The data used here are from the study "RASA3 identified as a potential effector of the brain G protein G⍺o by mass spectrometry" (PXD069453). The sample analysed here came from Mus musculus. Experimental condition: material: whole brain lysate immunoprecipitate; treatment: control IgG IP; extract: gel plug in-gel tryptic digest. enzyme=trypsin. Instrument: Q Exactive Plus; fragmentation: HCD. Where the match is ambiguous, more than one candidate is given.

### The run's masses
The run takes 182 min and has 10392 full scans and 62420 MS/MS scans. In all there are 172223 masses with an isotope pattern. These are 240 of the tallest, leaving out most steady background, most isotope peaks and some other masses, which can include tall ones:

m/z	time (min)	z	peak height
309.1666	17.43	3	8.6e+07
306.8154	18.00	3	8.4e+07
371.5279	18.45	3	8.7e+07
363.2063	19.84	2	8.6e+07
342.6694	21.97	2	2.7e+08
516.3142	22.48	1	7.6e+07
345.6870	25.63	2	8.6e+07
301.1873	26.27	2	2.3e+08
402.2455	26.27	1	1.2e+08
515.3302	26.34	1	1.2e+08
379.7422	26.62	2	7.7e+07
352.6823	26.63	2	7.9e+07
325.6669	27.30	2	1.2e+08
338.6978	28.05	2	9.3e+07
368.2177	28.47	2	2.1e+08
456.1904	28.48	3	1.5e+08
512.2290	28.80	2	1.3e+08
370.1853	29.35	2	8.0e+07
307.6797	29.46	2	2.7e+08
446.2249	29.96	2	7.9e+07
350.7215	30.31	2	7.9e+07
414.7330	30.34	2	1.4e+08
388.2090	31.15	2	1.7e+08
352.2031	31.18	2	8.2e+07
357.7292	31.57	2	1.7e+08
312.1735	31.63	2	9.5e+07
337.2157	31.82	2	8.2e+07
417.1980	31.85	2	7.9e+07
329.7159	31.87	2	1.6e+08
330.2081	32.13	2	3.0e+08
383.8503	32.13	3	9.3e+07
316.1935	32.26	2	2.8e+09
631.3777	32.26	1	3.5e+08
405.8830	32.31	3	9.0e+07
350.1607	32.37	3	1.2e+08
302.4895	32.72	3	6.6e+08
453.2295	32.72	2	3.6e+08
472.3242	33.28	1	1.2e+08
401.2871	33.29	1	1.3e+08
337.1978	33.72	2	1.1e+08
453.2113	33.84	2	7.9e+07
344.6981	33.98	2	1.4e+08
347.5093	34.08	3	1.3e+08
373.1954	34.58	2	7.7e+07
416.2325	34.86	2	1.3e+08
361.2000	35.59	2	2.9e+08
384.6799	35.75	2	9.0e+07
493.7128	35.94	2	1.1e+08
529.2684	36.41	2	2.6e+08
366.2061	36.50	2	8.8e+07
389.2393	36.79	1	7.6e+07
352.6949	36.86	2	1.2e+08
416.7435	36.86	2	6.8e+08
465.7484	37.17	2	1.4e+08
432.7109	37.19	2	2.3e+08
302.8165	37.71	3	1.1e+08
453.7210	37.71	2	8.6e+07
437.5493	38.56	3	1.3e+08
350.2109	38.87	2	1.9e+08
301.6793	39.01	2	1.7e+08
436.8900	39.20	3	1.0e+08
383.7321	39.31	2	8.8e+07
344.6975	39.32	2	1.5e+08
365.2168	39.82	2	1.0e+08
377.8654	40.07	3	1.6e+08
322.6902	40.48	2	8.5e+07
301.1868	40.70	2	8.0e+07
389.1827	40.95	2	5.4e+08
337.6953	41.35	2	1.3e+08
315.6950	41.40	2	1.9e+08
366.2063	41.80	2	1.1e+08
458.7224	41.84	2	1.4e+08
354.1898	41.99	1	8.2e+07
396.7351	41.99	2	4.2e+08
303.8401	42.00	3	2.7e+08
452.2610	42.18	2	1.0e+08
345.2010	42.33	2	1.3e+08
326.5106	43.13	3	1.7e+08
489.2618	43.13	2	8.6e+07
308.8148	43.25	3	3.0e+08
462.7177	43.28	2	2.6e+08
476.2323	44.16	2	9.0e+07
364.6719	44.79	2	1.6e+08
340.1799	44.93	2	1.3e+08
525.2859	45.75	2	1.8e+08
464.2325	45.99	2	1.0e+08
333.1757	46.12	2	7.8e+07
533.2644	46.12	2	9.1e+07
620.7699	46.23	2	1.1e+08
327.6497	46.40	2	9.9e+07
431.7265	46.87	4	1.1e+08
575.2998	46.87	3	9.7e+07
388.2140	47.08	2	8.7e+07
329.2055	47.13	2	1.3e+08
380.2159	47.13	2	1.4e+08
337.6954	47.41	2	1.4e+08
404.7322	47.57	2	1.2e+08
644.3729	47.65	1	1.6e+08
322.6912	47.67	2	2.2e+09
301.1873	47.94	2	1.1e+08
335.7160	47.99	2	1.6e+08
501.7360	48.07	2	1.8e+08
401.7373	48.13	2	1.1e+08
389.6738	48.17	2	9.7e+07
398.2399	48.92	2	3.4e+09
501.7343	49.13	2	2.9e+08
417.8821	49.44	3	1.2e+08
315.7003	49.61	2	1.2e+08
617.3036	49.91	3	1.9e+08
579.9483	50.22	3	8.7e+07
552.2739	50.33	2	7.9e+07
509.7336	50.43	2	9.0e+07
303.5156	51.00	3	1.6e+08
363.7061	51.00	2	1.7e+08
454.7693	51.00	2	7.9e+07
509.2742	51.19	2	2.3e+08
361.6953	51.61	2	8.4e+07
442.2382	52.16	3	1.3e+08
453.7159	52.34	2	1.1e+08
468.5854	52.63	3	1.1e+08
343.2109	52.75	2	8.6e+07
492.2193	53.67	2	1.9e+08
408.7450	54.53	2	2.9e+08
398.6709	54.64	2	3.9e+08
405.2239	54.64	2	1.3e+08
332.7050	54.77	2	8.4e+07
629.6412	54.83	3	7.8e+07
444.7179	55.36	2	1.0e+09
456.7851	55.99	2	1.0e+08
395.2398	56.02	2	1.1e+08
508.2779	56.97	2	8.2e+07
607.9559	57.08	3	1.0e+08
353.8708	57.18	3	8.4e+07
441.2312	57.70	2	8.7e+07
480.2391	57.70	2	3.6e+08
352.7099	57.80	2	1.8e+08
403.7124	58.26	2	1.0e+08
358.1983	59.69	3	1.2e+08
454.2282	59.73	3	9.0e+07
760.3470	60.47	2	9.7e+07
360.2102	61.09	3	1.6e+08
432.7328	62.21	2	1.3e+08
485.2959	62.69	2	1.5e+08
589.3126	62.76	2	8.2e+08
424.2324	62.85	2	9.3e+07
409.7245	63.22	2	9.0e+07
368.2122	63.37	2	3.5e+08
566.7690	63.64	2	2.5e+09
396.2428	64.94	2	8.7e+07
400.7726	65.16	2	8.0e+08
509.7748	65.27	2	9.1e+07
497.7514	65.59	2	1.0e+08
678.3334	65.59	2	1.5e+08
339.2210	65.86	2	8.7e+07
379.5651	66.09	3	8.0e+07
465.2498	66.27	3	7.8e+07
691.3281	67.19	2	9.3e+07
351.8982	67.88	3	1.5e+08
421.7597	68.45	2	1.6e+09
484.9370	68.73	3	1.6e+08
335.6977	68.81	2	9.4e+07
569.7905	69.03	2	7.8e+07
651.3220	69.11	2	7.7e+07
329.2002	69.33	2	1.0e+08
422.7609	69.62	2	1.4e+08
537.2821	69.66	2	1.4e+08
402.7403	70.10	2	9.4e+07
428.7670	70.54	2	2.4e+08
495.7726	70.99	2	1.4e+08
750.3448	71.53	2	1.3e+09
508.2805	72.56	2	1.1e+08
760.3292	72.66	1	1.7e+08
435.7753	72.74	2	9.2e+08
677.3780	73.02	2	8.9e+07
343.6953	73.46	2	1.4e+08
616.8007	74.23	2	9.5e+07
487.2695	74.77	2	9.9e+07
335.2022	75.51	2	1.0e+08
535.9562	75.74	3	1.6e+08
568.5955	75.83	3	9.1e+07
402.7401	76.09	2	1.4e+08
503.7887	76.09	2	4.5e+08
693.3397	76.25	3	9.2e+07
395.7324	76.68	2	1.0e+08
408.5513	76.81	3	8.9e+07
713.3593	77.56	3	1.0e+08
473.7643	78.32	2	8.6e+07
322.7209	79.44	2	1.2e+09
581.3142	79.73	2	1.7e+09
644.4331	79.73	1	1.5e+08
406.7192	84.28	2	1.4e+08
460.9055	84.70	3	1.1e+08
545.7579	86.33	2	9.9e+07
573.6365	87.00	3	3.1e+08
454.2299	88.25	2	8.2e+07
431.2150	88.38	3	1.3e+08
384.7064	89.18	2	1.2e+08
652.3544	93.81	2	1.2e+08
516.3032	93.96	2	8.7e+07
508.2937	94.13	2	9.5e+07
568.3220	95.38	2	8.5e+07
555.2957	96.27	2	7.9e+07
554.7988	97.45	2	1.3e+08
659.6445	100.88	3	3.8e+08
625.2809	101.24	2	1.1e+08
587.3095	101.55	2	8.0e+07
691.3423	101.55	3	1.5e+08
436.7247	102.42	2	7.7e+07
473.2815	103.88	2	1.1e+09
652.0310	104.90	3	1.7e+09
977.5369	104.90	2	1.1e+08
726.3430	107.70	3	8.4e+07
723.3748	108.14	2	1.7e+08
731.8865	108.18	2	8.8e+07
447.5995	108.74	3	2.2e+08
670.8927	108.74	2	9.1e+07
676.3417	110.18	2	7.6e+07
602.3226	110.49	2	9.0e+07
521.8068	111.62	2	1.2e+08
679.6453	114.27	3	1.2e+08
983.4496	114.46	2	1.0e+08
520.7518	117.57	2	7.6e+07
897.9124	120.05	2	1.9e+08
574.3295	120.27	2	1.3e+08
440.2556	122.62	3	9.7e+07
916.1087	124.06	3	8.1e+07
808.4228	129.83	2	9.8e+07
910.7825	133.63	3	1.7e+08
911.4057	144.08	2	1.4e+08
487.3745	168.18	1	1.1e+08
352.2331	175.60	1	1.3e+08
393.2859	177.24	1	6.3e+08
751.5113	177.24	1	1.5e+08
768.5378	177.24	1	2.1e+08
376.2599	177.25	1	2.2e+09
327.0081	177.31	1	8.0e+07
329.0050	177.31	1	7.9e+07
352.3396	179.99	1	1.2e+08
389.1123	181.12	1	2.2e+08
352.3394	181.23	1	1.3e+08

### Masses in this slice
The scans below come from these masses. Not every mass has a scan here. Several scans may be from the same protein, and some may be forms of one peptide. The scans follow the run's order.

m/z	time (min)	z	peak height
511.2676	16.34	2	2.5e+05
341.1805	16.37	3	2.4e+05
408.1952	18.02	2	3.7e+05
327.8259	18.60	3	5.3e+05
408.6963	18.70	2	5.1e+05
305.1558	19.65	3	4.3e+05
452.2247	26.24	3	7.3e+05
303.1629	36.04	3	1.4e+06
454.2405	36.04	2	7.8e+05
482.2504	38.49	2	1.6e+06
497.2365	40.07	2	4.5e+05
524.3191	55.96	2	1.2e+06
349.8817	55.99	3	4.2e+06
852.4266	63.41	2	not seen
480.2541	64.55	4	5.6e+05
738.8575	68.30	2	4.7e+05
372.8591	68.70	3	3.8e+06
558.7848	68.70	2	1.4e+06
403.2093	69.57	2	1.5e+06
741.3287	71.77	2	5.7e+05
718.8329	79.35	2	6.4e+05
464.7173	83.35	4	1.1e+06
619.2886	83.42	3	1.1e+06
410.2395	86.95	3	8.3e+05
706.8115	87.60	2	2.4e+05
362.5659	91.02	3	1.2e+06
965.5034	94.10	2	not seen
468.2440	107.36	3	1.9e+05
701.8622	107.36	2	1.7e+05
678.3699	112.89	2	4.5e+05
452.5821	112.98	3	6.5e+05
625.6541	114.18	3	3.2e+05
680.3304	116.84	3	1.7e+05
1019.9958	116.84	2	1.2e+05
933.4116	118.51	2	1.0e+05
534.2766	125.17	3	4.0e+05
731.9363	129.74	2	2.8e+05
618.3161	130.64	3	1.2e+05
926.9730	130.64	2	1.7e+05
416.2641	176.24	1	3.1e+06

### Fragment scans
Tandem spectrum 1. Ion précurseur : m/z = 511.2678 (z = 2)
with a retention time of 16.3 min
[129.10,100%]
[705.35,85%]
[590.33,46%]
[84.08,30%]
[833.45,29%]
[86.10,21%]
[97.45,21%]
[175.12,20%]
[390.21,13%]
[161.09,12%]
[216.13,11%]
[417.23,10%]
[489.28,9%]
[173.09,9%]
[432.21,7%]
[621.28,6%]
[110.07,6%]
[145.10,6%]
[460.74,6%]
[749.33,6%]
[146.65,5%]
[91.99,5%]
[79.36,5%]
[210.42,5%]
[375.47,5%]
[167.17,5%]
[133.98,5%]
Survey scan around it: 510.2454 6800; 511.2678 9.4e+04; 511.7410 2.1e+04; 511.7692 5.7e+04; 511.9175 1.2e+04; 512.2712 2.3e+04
Labelled peaks:
84.08	immonium K-NH3
161.09	a2
175.12	y1
216.13	int SK
390.21	y3
417.23	y7++
432.21	b4
460.74	y8++
489.28	y4
590.33	y5
705.35	y6
833.45	y7
Best match: TSKDTVSQR
Est. probability: 99%
From: AP-2 complex subunit alpha-2 (Ap2a2, P17427)

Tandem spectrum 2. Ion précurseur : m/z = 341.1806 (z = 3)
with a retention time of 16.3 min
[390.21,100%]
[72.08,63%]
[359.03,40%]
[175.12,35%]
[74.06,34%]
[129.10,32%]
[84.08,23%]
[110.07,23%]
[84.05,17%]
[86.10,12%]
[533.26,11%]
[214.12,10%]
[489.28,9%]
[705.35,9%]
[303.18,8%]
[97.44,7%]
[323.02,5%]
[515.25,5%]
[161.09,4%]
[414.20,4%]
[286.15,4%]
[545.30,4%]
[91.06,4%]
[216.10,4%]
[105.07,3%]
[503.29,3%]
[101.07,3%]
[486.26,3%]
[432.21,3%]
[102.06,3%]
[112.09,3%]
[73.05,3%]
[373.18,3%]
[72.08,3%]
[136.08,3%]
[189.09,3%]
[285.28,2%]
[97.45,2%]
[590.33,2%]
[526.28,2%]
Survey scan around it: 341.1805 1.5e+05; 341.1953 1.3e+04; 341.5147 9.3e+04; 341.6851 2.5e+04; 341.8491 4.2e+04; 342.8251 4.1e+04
Same neutral mass as scan 1, at another charge and at about the same time. Shared peaks include that scan's b4, y1, y3, y4, y5 and y6.
Labelled peaks:
72.08	immonium V
74.06	a1
84.05	immonium Q-NH3
84.08	immonium K-NH3
101.07	immonium Q
112.09	immonium R-NH3
161.09	a2
175.12	y1
189.09	b2
216.10	int SQ
286.15	y2-NH3
303.18	y2
373.18	y3-NH3
390.21	y3
414.20	b4-H2O
432.21	b4
489.28	y4
515.25	b5-H2O
533.26	b5
590.33	y5
705.35	y6
Best match: TSKDTVSQR
Est. probability: 99%
From: AP-2 complex subunit alpha-2 (Ap2a2, P17427)

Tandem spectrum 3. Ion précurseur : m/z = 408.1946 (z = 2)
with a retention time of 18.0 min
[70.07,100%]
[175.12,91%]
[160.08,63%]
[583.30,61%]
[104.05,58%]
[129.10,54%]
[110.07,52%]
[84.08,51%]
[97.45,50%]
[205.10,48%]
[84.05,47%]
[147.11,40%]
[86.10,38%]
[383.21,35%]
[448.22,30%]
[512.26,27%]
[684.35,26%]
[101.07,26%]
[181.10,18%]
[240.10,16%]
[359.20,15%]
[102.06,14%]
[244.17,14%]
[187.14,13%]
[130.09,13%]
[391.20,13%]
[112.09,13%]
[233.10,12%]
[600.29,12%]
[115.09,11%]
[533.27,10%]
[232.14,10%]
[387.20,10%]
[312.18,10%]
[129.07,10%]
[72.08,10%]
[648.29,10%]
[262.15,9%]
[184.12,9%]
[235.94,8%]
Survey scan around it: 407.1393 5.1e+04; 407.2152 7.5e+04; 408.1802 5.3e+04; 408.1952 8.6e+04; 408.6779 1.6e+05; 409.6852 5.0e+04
Labelled peaks:
84.05	immonium E-H2O
102.06	immonium E
104.05	immonium M
110.07	immonium H
112.09	immonium R-NH3
175.12	y1
205.10	a2
233.10	b2
312.18	y2
383.21	y3
512.26	y4
583.30	y5
684.35	y6
Best match: MTAEAHR
Est. probability: 99%
From: Exocyst complex component 3 (Exoc3, Q6KAR6)

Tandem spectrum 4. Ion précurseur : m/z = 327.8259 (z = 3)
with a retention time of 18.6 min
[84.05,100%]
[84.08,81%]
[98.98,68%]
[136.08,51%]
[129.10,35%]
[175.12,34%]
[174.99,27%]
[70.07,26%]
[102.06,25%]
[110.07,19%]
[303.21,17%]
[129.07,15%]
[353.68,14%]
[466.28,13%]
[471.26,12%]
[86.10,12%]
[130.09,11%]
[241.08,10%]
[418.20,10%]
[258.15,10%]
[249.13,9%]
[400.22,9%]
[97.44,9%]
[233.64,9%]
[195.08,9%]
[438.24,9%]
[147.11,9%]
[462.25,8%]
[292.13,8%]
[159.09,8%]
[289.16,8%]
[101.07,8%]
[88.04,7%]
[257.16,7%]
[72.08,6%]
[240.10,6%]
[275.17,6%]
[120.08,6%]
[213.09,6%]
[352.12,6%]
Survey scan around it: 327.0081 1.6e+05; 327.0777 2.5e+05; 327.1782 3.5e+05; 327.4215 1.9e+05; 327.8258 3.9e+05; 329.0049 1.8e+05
Labelled peaks:
84.05	immonium E-H2O
84.08	immonium K-NH3
101.07	a1
102.06	immonium E
136.08	immonium Y
175.12	y1
233.64	y3++
240.10	b2-H2O
241.08	b2-NH3
289.16	y4-H2O++
303.21	y2
353.68	y5-H2O++
418.20	y6-H2O++
466.28	y3
Best match: QEEEYKR
Est. probability: 25%
Competing matches: anything else [75%]
From: Splicing factor, suppressor of white-apricot homolog (Sfswap, Q3USH5), if the peptide is right

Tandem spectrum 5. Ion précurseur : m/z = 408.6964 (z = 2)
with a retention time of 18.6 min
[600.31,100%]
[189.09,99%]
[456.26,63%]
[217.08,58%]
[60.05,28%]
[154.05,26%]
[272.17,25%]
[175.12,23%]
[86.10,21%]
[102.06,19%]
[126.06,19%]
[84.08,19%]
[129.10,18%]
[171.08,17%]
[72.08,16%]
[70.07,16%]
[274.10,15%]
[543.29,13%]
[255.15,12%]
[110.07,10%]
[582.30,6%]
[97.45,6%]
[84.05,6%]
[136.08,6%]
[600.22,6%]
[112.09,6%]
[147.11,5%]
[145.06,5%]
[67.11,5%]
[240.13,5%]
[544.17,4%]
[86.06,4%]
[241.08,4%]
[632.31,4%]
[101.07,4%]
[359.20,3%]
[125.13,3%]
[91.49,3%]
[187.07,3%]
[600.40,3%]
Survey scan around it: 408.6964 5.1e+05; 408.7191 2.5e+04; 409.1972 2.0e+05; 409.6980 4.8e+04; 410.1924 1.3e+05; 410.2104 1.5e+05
Labelled peaks:
60.05	a1
70.07	immonium P
84.05	immonium E-H2O
102.06	immonium E
112.09	immonium R-NH3
145.06	int GS
175.12	y1
187.07	int EG
189.09	a2
217.08	b2
255.15	y2-NH3
272.17	y2
274.10	b3
359.20	y3
456.26	y4
543.29	y5
582.30	y6-H2O
600.31	y6
Best match: SEGSPSPR
Est. probability: 99%
From: Mitogen-activated protein kinase kinase kinase kinase 4 (Map4k4, P97820)

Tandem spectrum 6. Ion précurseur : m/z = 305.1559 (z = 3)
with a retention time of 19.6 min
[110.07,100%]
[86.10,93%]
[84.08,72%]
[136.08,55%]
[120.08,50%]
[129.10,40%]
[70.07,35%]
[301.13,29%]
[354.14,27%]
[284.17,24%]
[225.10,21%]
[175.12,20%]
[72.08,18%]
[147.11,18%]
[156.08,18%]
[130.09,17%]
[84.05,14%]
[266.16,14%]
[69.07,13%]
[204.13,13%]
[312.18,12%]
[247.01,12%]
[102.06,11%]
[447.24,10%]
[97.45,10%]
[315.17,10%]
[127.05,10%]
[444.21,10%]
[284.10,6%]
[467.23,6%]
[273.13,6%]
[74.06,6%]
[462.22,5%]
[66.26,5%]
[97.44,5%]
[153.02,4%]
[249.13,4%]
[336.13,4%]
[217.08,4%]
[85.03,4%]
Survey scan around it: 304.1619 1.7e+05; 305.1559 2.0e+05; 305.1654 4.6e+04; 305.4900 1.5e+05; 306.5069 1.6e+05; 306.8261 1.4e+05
Labelled peaks:
74.06	y1++
84.05	immonium E-H2O
84.08	immonium K-NH3
86.10	immonium L/I
102.06	immonium E
110.07	immonium H
129.10	y1-H2O
130.09	y1-NH3
136.08	immonium Y
147.11	y1
217.08	int SE
225.10	b2
266.16	y2-H2O
273.13	int YH-CO
284.17	y2
301.13	int YH
336.13	b3-H2O
354.14	b3
447.24	y3
467.23	b4
Best match: HSEIYHK
Est. probability: 99%
From: Glycerophosphocholine cholinephosphodiesterase ENPP6 (Enpp6, Q8BGN3)

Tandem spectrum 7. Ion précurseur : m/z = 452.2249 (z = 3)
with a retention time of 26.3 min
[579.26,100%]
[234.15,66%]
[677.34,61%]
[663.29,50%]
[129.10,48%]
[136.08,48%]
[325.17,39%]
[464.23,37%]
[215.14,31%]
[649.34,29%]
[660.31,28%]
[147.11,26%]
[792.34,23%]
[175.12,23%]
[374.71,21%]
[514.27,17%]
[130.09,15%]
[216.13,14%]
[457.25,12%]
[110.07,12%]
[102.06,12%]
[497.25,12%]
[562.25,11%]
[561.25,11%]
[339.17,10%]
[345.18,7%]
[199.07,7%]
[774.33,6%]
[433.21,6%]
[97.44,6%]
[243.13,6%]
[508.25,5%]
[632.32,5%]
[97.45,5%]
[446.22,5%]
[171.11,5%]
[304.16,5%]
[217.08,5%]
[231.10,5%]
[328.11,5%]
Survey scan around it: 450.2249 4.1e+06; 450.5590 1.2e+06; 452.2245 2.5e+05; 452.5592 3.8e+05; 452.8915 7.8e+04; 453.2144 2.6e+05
Labelled peaks:
102.06	immonium E
129.10	y1-H2O
130.09	y1-NH3
136.08	immonium Y
147.11	y1
199.07	int DT-H2O
216.13	y2-H2O
217.08	int DT
231.10	int TE
234.15	y2
339.17	b6++
345.18	y3-H2O
446.22	b8++
457.25	b4
464.23	y4
497.25	b5-NH3
514.27	b5
561.25	y5-H2O
579.26	y5
649.34	a6
660.31	b6-NH3
677.34	b6
Best match: KRGDGYVDTESK
Est. probability: 99%
From: Selenoprotein W (Selenow, P63300)
Likely also present: LETEEER, 2+, precursor 453.21. Ions: y1 175.12, b2 243.13, y2 304.16, y3 433.21, y4 562.25, y5 663.29, y6 792.34

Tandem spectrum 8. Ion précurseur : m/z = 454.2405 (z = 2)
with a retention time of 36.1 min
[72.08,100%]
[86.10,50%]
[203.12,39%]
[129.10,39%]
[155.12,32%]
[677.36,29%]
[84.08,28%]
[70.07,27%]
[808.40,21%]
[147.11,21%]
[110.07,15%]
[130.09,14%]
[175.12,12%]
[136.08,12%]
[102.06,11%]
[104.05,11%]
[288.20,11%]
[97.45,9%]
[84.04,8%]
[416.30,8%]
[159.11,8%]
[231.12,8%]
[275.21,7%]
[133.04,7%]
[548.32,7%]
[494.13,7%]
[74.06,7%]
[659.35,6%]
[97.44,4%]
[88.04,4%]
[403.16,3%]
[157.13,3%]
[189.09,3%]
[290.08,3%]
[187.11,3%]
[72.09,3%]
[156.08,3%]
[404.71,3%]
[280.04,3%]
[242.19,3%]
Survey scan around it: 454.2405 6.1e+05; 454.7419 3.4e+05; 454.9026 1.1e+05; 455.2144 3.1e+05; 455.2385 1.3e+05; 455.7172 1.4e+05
Labelled peaks:
72.08	immonium V
84.04	immonium E-H2O
84.08	immonium K-NH3
86.10	immonium L/I
102.06	immonium E
104.05	immonium M
129.10	y1-H2O
130.09	y1-NH3
133.04	immonium C(cam)
147.11	y1
203.12	a2
231.12	b2
242.19	int LK
275.21	y2
290.08	int EC(cam)
403.16	int EC(cam)L
404.71	y6++
548.32	y4
659.35	y5-H2O
677.36	y5
808.40	y6
Best match: VMEC(cam)LKK
Est. probability: 99%
From: Vacuolar protein sorting-associated protein 35 (Vps35, Q9EQH3)

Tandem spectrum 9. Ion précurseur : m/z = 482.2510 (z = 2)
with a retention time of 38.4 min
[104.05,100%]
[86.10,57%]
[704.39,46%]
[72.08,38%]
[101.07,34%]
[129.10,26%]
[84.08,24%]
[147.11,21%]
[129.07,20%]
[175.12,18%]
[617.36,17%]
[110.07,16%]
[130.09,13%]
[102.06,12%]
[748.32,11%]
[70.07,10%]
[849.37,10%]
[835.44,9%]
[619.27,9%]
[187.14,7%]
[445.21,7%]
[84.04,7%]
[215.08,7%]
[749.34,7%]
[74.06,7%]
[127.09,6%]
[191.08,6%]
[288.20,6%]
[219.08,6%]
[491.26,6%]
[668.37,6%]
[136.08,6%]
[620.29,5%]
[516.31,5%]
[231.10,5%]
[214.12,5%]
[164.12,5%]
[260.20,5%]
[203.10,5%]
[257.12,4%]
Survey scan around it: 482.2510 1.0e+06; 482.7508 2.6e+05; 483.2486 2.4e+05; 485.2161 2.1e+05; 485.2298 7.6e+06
Labelled peaks:
74.06	immonium T
84.04	immonium Q-NH3
84.08	immonium K-NH3
86.10	immonium L/I
101.07	a2
104.05	immonium M
129.07	b2
129.10	y1-H2O
130.09	y1-NH3
147.11	y1
191.08	int MS-CO
219.08	int MS
257.12	int QQ
260.20	y2
445.21	int STQQ
516.31	y4
617.36	y5
704.39	y6
835.44	y7
Best match: GAMSTQQIK
Est. probability: 99%
From: Alanine--tRNA ligase, cytoplasmic (Aars1, Q8BGQ7)

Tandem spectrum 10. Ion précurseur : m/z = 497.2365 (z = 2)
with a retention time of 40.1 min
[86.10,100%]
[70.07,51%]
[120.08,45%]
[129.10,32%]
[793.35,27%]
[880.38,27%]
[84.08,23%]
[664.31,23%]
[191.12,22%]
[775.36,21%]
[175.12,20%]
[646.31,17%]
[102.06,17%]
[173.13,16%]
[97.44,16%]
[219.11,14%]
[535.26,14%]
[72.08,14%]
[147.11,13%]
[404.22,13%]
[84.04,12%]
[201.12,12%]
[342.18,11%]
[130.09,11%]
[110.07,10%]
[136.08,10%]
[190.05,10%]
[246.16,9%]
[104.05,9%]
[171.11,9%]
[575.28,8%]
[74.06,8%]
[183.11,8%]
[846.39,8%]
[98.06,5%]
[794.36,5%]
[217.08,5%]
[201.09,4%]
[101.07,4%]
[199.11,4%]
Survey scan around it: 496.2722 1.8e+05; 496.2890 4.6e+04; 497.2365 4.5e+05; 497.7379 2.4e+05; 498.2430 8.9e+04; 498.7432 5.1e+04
Labelled peaks:
84.04	immonium E-H2O
102.06	immonium E
120.08	immonium F
175.12	y1
191.12	a2
219.11	b2
246.16	y2
575.28	y5
646.31	y6
775.36	y7
846.39	y8
Best match: FAEAEEAAR
Est. probability: 98%
From: Ankyrin repeat domain-containing protein 24 (Ankrd24, Q80VM7)

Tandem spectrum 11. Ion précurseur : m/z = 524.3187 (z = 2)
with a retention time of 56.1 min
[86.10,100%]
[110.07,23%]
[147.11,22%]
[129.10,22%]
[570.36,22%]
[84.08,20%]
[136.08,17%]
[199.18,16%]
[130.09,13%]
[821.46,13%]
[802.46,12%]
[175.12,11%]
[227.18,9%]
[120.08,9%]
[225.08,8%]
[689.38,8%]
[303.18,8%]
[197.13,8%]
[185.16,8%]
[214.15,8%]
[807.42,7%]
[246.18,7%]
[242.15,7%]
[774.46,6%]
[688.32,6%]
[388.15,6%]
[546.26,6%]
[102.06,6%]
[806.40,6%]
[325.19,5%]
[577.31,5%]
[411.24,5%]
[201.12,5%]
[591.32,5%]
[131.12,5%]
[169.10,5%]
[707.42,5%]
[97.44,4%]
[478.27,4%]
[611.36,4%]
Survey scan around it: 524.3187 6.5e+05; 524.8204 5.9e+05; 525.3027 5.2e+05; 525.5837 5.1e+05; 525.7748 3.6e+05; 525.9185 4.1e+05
Labelled peaks:
84.08	immonium K-NH3
86.10	immonium L/I
110.07	immonium H
129.10	y1-H2O
130.09	y1-NH3
147.11	y1
199.18	a2
227.18	b2
246.18	y2
325.19	int PNI
411.24	y7++
478.27	b4
570.36	y5
689.38	b6
707.42	y6
774.46	a7
802.46	b7
821.46	y7
Best match: ILNHPNIVK
Est. probability: 99%
From: MAP/microtubule affinity-regulating kinase 3 (Mark3, Q03141) (or a close relative)

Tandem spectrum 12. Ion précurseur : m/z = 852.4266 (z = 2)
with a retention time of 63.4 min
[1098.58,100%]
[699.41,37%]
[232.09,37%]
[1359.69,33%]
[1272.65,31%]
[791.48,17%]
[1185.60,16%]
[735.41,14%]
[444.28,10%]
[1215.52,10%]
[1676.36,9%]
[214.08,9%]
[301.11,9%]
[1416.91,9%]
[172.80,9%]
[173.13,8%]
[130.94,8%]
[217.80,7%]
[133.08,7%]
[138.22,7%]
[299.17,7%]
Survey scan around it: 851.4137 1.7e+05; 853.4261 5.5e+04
Labelled peaks:
214.08	b3-H2O
232.09	b3
444.28	y4
699.41	y7
1098.58	y11
1185.60	y12
1272.65	y13
1359.69	y14
Best match: SGSLSSSPSNTPSASPLK
Est. probability: 90%
From: 480-kDa ankyrinG (Ank3, W6PPR4)

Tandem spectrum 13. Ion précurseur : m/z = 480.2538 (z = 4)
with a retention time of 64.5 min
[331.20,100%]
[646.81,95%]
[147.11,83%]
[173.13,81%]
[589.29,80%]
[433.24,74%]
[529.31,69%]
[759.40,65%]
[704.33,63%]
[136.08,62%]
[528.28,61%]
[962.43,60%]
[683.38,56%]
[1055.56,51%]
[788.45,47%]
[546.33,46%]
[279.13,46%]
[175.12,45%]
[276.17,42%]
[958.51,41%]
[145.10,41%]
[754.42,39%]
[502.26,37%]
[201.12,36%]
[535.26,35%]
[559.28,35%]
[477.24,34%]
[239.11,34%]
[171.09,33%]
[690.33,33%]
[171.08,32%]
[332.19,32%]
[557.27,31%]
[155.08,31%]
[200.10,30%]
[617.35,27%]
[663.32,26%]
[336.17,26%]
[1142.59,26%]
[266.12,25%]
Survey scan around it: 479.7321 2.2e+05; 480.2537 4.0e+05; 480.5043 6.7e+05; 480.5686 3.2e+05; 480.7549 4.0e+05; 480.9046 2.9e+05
Labelled peaks:
147.11	y1
332.19	y3
336.17	int PTH
433.24	y4
528.28	y10++
535.26	int PTHQA
546.33	y5
663.32	int PTHQAQ
683.38	y6
754.42	y7
958.51	y9
1055.56	y10
1142.59	y11
Best match: LPTHQAQSPGFAHITGQK
Est. probability: 99%
From: Double zinc ribbon and ankyrin repeat-containing protein 1 (Dzank1, Q8C008)

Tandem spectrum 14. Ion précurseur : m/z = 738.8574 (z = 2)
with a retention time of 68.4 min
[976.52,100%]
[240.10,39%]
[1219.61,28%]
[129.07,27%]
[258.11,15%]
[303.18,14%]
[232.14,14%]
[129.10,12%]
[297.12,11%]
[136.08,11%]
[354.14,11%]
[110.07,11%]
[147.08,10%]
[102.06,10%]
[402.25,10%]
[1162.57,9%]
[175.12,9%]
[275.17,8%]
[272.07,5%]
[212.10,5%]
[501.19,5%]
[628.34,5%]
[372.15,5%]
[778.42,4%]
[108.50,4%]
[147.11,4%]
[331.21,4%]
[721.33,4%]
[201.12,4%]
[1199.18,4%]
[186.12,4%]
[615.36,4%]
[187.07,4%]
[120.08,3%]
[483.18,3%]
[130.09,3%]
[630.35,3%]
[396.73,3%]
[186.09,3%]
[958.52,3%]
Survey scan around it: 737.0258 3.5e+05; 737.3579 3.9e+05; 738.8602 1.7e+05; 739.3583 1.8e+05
Labelled peaks:
102.06	a1
136.08	immonium Y
175.12	y1
186.09	int QG
187.07	int GE
232.14	y2
240.10	b2-H2O
258.11	b2
297.12	b3-H2O
331.21	y3
354.14	b4-H2O
372.15	b4
402.25	y4
483.18	b5-H2O
501.19	b5
615.36	y6
778.42	y7
958.52	y9-H2O
976.52	y9
1162.57	y11
1219.61	y12
Best match: (ac)-SQGGEPTYNVAVGR
Est. probability: 85%
Competing matches: anything else [15%]
From: Profilin-2 (Pfn2, Q9JJV2)

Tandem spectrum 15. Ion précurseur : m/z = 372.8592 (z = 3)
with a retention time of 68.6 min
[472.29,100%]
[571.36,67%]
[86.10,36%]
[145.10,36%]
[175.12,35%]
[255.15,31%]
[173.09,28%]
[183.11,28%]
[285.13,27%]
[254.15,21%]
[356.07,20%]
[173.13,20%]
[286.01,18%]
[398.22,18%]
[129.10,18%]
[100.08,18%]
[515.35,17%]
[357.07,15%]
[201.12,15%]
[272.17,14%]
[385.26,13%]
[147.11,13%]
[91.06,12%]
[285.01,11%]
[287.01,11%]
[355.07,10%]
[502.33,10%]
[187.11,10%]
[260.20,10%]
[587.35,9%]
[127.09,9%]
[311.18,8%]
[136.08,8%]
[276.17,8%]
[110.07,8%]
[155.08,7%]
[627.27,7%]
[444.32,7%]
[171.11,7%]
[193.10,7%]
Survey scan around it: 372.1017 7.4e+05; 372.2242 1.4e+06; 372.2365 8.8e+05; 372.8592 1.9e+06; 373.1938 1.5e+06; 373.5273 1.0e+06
Labelled peaks:
86.10	immonium L/I
110.07	immonium H
175.12	y1
187.11	y3++
276.17	y2
285.13	b2
398.22	b3
472.29	y4
627.27	b5-H2O
Best match: FHLC(cam)SVPTR
Est. probability: 99%
From: AP-2 complex subunit alpha-2 (Ap2a2, P17427)

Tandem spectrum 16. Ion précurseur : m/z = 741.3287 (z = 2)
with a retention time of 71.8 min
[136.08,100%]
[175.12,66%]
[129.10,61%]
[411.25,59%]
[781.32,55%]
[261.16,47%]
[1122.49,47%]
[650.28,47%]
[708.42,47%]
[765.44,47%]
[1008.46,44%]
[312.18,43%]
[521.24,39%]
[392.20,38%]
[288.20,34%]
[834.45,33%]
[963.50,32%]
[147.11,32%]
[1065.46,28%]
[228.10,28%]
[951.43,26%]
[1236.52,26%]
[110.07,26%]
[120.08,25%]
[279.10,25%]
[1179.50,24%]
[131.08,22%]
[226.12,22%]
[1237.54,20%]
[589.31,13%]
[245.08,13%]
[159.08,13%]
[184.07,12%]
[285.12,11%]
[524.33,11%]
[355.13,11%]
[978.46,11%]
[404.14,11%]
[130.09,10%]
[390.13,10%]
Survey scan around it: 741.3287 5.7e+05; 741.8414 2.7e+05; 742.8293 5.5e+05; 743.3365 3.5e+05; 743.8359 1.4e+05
Labelled peaks:
129.10	y1-H2O
130.09	y1-NH3
131.08	a2
147.11	y1
159.08	b2
228.10	b3-H2O
261.16	y2
285.12	b4-H2O
390.13	int MEE
392.20	y3
521.24	y4
650.28	y5
781.32	y6
951.43	y8
1008.46	y9
1065.46	y10
1122.49	y11
1179.50	y12
1236.52	y13
Best match: ASSGGGGGGLMEEMNK
Est. probability: 90%
From: Ena/VASP-like protein (Evl, P70429)

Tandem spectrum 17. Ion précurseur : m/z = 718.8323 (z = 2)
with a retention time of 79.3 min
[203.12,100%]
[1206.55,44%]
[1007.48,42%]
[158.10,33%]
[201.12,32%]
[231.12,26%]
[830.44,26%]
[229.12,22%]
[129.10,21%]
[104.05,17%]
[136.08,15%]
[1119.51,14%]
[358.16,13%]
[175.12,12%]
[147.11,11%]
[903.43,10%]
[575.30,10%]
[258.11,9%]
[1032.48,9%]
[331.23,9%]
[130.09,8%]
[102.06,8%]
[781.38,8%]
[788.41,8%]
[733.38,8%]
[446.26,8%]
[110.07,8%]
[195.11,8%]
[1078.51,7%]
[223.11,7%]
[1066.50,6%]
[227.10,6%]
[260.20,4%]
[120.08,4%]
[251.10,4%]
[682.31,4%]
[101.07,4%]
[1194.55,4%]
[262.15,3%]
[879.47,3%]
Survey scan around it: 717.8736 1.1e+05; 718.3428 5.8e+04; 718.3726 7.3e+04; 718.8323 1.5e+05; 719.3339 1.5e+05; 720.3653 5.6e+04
Labelled peaks:
102.06	immonium E
104.05	immonium M
129.10	y1-H2O
130.09	y1-NH3
147.11	y1
201.12	int VE-CO
203.12	a2
229.12	int VE
231.12	b2
260.20	y2
331.23	y3
446.26	y4
575.30	y5
788.41	y7
903.43	y8
1032.48	y9
1119.51	y10
1206.55	y11
Best match: MVSSEDNVEDALK
Est. probability: 99%
From: Double zinc ribbon and ankyrin repeat-containing protein 1 (Dzank1, Q8C008)

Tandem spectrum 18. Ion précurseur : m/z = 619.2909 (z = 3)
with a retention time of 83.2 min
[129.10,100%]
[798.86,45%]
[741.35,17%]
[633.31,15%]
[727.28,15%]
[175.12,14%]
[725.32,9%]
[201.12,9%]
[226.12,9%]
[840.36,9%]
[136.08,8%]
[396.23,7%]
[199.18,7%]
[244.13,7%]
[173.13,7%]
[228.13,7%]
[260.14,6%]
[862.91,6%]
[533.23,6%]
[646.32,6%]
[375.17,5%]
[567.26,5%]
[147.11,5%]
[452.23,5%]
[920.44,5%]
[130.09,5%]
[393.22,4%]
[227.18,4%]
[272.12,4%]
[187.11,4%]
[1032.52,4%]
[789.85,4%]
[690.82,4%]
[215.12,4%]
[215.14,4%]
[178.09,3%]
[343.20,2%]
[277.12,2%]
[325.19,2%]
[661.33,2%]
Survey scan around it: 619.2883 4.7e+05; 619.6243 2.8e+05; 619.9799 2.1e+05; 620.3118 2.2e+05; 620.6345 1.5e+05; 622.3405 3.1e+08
Labelled peaks:
175.12	y1
260.14	b2
375.17	b3
393.22	y3
396.23	y6++
633.31	y10++
690.82	y11++
741.35	y12++
789.85	y13-H2O++
798.86	y13++
862.91	y14++
Best match: MKDTDSEEEIREAFR
Est. probability: 99%
From: Calmodulin-1 (Calm1, P0DP26) (or a close relative)

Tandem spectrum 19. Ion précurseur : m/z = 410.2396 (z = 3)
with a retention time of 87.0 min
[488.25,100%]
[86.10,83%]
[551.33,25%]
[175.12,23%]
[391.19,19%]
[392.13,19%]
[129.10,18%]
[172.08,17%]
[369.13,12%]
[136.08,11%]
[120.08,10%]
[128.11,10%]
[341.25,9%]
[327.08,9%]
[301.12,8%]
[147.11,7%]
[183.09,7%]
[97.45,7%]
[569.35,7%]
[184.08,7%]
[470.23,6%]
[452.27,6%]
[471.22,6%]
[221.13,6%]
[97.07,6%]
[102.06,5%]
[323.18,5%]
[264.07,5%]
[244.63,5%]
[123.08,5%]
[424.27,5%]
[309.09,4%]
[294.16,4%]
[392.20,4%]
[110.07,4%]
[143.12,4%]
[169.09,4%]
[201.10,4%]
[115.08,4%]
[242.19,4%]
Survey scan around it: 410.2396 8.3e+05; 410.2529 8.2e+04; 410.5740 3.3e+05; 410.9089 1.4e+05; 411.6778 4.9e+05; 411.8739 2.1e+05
Labelled peaks: no ion series assigned
Best match: not identified

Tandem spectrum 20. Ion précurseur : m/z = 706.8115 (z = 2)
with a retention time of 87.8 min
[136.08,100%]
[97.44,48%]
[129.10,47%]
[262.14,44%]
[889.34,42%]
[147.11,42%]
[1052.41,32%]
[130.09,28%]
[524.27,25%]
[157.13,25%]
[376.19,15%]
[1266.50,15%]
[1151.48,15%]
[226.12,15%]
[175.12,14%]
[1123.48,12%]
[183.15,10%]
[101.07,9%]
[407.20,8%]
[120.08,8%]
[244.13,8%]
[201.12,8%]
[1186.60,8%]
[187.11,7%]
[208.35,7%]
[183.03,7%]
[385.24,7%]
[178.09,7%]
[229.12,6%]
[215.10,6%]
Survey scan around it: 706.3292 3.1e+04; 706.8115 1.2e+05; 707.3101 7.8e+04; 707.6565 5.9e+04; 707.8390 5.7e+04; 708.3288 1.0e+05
Labelled peaks:
129.10	y1-H2O
130.09	y1-NH3
136.08	immonium Y
147.11	y1
187.11	int VD-CO
215.10	int VD
244.13	y2-H2O
262.14	y2
524.27	y4
889.34	b7
1052.41	b8
1123.48	a9
1151.48	b9
1266.50	b10
Best match: C(pyrocam)YPDRVDYVDK
Est. probability: 35%
Competing matches: anything else [65%]
From: Vacuolar protein sorting-associated protein 35 (Vps35, Q9EQH3), if the peptide is right

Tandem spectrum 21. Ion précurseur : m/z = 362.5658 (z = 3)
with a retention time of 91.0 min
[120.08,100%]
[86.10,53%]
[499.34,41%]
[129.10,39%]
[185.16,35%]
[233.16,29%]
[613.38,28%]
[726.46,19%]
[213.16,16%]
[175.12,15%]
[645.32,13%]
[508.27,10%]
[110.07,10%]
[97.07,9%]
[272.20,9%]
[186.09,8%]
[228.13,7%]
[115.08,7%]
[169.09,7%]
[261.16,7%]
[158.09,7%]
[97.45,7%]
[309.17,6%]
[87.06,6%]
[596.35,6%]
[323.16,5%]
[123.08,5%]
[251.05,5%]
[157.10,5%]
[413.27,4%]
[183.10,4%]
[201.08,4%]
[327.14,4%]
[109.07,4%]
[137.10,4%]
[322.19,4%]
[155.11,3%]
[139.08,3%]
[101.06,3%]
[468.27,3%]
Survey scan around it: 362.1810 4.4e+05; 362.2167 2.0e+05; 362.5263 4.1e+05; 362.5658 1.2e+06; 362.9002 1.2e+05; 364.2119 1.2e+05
Labelled peaks:
86.10	immonium L/I
87.06	immonium N
120.08	immonium F
158.09	y1-NH3
175.12	y1
185.16	int LV-CO
213.16	int LV
228.13	int LN
233.16	a2
261.16	b2
413.27	y7++
499.34	y4
596.35	y5-NH3
613.38	y5
726.46	y6
Best match: FLVLNPVKR
Est. probability: 99%
From: MAP/microtubule affinity-regulating kinase 3 (Mark3, Q03141)

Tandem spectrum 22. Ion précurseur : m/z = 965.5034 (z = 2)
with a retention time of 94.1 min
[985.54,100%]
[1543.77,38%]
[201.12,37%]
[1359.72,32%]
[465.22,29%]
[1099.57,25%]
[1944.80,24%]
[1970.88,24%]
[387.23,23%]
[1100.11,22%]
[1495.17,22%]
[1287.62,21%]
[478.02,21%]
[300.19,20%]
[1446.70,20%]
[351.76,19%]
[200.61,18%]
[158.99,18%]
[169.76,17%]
Labelled peaks:
201.12	b2
300.19	b3
387.23	b4
985.54	y10
1099.57	y11
1359.72	y13
1543.77	y15
Best match: TVVSPSPYNPQVASGTLGR
Est. probability: 90%
From: 480-kDa ankyrinG (Ank3, W6PPR4)

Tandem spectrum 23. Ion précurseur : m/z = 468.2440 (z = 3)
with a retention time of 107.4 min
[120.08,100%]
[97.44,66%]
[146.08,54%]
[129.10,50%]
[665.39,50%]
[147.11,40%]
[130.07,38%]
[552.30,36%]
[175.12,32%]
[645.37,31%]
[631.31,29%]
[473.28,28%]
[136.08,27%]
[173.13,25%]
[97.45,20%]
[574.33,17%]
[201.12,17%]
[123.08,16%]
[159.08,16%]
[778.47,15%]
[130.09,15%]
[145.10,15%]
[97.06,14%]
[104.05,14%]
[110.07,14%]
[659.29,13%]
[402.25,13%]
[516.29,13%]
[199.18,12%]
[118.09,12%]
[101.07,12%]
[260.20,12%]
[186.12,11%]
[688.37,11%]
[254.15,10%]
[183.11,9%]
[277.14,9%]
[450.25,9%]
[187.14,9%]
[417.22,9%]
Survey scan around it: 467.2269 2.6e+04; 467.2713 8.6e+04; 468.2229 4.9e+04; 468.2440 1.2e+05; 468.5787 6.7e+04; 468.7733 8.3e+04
Labelled peaks:
101.07	immonium Q
175.12	y1
402.25	y3
473.28	y4
574.33	y5
645.37	y6
659.29	b6
Best match: ETDLEAVATAVQR
Est. probability: 90%
From: Exocyst complex component 3 (Exoc3, Q6KAR6)

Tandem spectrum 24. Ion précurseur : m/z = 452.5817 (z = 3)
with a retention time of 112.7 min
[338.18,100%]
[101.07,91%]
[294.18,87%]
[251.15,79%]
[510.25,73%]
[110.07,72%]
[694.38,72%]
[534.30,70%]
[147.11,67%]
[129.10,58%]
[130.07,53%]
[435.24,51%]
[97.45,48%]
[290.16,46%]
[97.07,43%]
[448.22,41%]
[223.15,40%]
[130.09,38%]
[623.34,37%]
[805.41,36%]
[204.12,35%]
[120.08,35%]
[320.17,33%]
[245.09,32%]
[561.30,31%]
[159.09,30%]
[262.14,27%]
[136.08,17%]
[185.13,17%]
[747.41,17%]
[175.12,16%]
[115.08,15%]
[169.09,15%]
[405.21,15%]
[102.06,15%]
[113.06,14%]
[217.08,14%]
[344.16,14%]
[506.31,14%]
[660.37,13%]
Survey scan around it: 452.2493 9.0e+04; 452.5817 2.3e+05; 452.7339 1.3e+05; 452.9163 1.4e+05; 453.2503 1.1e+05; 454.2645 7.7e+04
Labelled peaks:
101.07	immonium Q
102.06	immonium E
110.07	immonium H
120.08	immonium F
129.10	y1-H2O
130.09	y1-NH3
147.11	y1
185.13	int AL
217.08	int SE
223.15	a2
251.15	b2
294.18	y2
320.17	b3-H2O
338.18	b3
405.21	y3-H2O
435.24	b4
506.31	a5
510.25	y4
534.30	b5
623.34	y5
694.38	y6
805.41	y7-NH3
Best match: HISPVQALSEFK
Est. probability: 99%
From: Catenin alpha-2 (Ctnna2, Q61301)

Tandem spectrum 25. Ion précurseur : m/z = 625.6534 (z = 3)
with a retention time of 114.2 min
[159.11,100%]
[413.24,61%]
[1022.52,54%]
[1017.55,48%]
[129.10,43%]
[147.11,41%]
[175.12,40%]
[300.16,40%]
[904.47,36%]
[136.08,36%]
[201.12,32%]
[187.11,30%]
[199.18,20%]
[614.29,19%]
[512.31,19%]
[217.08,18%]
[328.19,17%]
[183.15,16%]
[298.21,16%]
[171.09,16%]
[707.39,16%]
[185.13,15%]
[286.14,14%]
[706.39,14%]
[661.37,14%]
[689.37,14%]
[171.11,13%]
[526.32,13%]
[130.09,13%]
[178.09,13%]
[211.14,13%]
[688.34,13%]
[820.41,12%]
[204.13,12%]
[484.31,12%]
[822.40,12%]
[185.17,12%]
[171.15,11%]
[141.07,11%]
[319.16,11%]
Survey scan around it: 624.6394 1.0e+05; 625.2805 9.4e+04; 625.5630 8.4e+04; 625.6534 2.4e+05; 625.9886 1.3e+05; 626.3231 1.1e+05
Labelled peaks:
171.11	b2
175.12	y1
300.16	b3
413.24	b4
688.34	b7
Best match: VAELSSTVDAAREELER
Est. probability: 90%
From: Ankyrin repeat domain-containing protein 24 (Ankrd24, Q80VM7)

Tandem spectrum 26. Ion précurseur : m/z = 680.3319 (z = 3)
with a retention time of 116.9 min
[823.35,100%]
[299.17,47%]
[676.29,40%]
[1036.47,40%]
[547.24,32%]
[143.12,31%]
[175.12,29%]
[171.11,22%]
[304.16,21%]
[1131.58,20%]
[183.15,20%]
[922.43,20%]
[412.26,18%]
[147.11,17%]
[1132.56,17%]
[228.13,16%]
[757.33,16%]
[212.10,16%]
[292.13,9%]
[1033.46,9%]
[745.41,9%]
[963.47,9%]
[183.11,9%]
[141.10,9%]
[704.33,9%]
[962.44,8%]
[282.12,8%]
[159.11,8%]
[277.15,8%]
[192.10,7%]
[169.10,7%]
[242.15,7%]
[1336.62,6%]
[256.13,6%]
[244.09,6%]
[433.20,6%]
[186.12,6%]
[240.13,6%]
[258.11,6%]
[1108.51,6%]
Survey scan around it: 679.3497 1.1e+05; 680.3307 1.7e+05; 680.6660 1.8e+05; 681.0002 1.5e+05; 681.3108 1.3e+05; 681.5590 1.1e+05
Labelled peaks:
143.12	a2
171.11	b2
175.12	y1
228.13	int VQ
242.15	int QL
244.09	int EN
277.15	int LY
292.13	int YQ
299.17	b3
304.16	y2
412.26	b4
433.20	y3
547.24	y4
676.29	y5
823.35	y6
922.43	y7
1036.47	y8
1336.62	y11
Best match: AVQLYQQTANVFENEER
Est. probability: 99%
From: Gamma-soluble NSF attachment protein (Napg, Q9CWZ7)

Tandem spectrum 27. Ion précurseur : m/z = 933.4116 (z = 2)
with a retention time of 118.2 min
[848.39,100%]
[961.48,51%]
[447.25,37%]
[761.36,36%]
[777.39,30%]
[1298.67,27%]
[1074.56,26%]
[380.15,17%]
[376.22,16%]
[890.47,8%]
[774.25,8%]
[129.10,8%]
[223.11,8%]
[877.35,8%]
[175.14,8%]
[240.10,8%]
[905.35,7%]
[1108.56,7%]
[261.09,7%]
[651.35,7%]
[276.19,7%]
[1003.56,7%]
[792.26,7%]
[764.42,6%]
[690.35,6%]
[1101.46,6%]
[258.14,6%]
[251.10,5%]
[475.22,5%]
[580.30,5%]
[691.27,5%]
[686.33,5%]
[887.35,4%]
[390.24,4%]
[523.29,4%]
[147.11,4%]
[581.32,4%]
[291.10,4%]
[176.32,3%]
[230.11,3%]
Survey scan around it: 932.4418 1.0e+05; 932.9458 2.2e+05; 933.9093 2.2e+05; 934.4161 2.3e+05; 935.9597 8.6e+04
Labelled peaks: no ion series assigned
Best match: no peptide assigned

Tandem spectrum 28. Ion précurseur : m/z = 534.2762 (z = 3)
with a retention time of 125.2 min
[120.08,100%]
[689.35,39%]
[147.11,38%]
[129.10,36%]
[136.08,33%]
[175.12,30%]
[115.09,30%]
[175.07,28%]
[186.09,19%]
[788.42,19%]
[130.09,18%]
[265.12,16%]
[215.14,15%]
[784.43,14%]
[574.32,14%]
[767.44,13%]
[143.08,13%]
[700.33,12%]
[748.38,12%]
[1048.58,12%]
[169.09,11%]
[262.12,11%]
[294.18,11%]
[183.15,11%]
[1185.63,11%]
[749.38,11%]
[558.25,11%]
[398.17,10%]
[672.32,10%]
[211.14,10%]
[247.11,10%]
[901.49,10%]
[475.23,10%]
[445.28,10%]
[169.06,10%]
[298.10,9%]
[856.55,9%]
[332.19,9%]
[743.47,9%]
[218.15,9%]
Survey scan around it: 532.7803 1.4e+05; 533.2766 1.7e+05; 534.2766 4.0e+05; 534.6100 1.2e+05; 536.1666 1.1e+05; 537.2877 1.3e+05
Labelled peaks:
115.09	a2
120.08	immonium F
129.10	y1-H2O
130.09	y1-NH3
143.08	b2
147.11	y1
186.09	int NA
218.15	y2
298.10	int C(cam)H
332.19	y3
445.28	y4
558.25	int LC(cam)HF
574.32	y5
672.32	y6-NH3
689.35	y6
700.33	b6
788.42	y7
901.49	y8
1048.58	y9
1185.63	y10
Best match: AALC(cam)HFIVDELNAK
Est. probability: 99%
From: Beta-soluble NSF attachment protein (Napb, P28663)

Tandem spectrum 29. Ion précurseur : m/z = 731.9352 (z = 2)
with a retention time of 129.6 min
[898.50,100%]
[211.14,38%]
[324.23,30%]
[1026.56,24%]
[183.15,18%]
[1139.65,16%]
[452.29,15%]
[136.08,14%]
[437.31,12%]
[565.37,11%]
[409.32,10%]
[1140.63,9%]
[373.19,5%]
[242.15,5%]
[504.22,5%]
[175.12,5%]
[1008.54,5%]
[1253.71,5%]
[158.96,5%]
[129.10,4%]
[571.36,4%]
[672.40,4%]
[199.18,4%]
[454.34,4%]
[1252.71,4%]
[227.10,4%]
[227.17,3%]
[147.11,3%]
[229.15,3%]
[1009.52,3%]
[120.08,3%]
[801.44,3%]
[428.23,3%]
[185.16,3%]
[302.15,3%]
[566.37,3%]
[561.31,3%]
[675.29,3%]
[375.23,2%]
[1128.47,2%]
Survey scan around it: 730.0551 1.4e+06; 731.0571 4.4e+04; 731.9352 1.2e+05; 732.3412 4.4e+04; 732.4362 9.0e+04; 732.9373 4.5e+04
Labelled peaks:
175.12	y1
183.15	a2
199.18	int LL-CO
211.14	b2
227.10	int PE
227.17	int LL
242.15	int LQ
324.23	b3
375.23	y3
409.32	a4
437.31	b4
561.31	y10-H2O++
565.37	b5
571.36	y5
672.40	y6
801.44	y7
898.50	y8
1008.54	y9-H2O
1009.52	y9-NH3
1026.56	y9
1139.65	y10
1252.71	y11
1253.71	y11 isotope
Best match: LPLLQPETPVSLR
Est. probability: 99%
From: Protein scribble homolog (Scrib, Q80U72)

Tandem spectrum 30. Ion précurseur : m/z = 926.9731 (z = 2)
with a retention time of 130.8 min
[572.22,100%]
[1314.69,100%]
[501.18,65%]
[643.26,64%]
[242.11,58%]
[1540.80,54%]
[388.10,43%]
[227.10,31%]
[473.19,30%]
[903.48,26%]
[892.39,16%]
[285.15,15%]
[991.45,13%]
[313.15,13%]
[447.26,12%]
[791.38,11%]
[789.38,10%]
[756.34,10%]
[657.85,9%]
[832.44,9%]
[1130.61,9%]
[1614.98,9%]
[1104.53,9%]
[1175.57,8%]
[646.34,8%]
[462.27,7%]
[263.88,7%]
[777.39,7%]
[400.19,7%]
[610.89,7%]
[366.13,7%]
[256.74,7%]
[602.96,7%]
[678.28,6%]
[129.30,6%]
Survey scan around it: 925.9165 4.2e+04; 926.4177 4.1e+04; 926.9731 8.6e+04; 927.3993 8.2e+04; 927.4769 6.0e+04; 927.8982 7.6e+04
Labelled peaks:
242.11	b3
285.15	a4
313.15	b4
462.27	y4
657.85	y14++
832.44	y8
903.48	y9
1130.61	y12
1314.69	y14
1540.80	y16
Best match: SGPAPEPSGGLAAALDSSLR
Est. probability: 90%
From: Tetratricopeptide repeat protein 9B (Ttc9b, Q9D6E4)

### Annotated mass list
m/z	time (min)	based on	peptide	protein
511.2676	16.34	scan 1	TSKDTVSQR	Ap2a2
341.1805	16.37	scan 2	TSKDTVSQR	Ap2a2
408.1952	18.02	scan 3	MTAEAHR	Exoc3
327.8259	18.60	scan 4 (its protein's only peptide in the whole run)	QEEEYKR (only a guess)	Sfswap, if the peptide is right (rests on one peptide)
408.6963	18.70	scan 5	SEGSPSPR	Map4k4
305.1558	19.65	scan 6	HSEIYHK	Enpp6
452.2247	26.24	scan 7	KRGDGYVDTESK	Selenow
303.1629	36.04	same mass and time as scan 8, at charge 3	VMEC(cam)LKK	Vps35
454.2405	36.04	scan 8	VMEC(cam)LKK	Vps35
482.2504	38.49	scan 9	GAMSTQQIK	Aars1
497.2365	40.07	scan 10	FAEAEEAAR	Ankrd24
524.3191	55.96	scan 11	ILNHPNIVK	Mark3 (or a close relative)
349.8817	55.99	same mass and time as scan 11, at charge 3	ILNHPNIVK	Mark3 (or a close relative)
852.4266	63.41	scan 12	SGSLSSSPSNTPSASPLK	Ank3
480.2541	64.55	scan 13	LPTHQAQSPGFAHITGQK	Dzank1
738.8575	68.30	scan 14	(ac)-SQGGEPTYNVAVGR	Pfn2
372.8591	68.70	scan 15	FHLC(cam)SVPTR	Ap2a2
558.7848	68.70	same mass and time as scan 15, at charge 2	FHLC(cam)SVPTR	Ap2a2
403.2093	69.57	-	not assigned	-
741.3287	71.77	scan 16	ASSGGGGGGLMEEMNK	Evl
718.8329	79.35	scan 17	MVSSEDNVEDALK	Dzank1
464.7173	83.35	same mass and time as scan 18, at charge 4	MKDTDSEEEIREAFR	Calm1 (or a close relative)
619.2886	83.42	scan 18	MKDTDSEEEIREAFR	Calm1 (or a close relative)
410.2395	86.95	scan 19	not assigned	-
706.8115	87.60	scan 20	C(pyrocam)YPDRVDYVDK (only a guess)	Vps35, if the peptide is right
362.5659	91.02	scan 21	FLVLNPVKR	Mark3
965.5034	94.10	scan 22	TVVSPSPYNPQVASGTLGR	Ank3
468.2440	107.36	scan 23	ETDLEAVATAVQR	Exoc3
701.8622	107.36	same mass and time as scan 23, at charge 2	ETDLEAVATAVQR	Exoc3
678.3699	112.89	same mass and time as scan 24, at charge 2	HISPVQALSEFK	Ctnna2
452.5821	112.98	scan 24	HISPVQALSEFK	Ctnna2
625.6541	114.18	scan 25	VAELSSTVDAAREELER	Ankrd24
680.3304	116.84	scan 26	AVQLYQQTANVFENEER	Napg
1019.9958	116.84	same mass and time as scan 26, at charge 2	AVQLYQQTANVFENEER	Napg
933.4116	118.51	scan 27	not assigned	-
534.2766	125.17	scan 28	AALC(cam)HFIVDELNAK	Napb
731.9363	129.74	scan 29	LPLLQPETPVSLR	Scrib
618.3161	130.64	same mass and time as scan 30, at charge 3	SGPAPEPSGGLAAALDSSLR	Ttc9b
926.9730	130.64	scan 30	SGPAPEPSGGLAAALDSSLR	Ttc9b
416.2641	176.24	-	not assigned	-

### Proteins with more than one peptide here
- Scans 1, 2 and 15: 2 peptides of AP-2 complex subunit alpha-2 (Ap2a2, P17427). These scans cover residues 529-537 and 921-929 of its 938 residues.
- Scans 3 and 23: 2 peptides of Exocyst complex component 3 (Exoc3, Q6KAR6). These scans cover residues 13-25 and 604-610 of its 755 residues.
- Scans 10 and 25: 2 peptides of Ankyrin repeat domain-containing protein 24 (Ankrd24, Q80VM7). These scans cover residues 785-793 and 834-850 of its 985 residues.
- Scans 11 and 21: 2 peptides of MAP/microtubule affinity-regulating kinase 3 (Mark3, Q03141). These scans cover residues 109-117 and 287-295 of its 753 residues. 1 of the peptides could also come from a close relative.
- Scans 12 and 22: 2 peptides of 480-kDa ankyrinG (Ank3, W6PPR4). These scans cover residues 1520-1537 and 1582-1600 of its 4332 residues.
- Scans 13 and 17: 2 peptides of Double zinc ribbon and ankyrin repeat-containing protein 1 (Dzank1, Q8C008). These scans cover residues 109-121 and 194-211 of its 778 residues.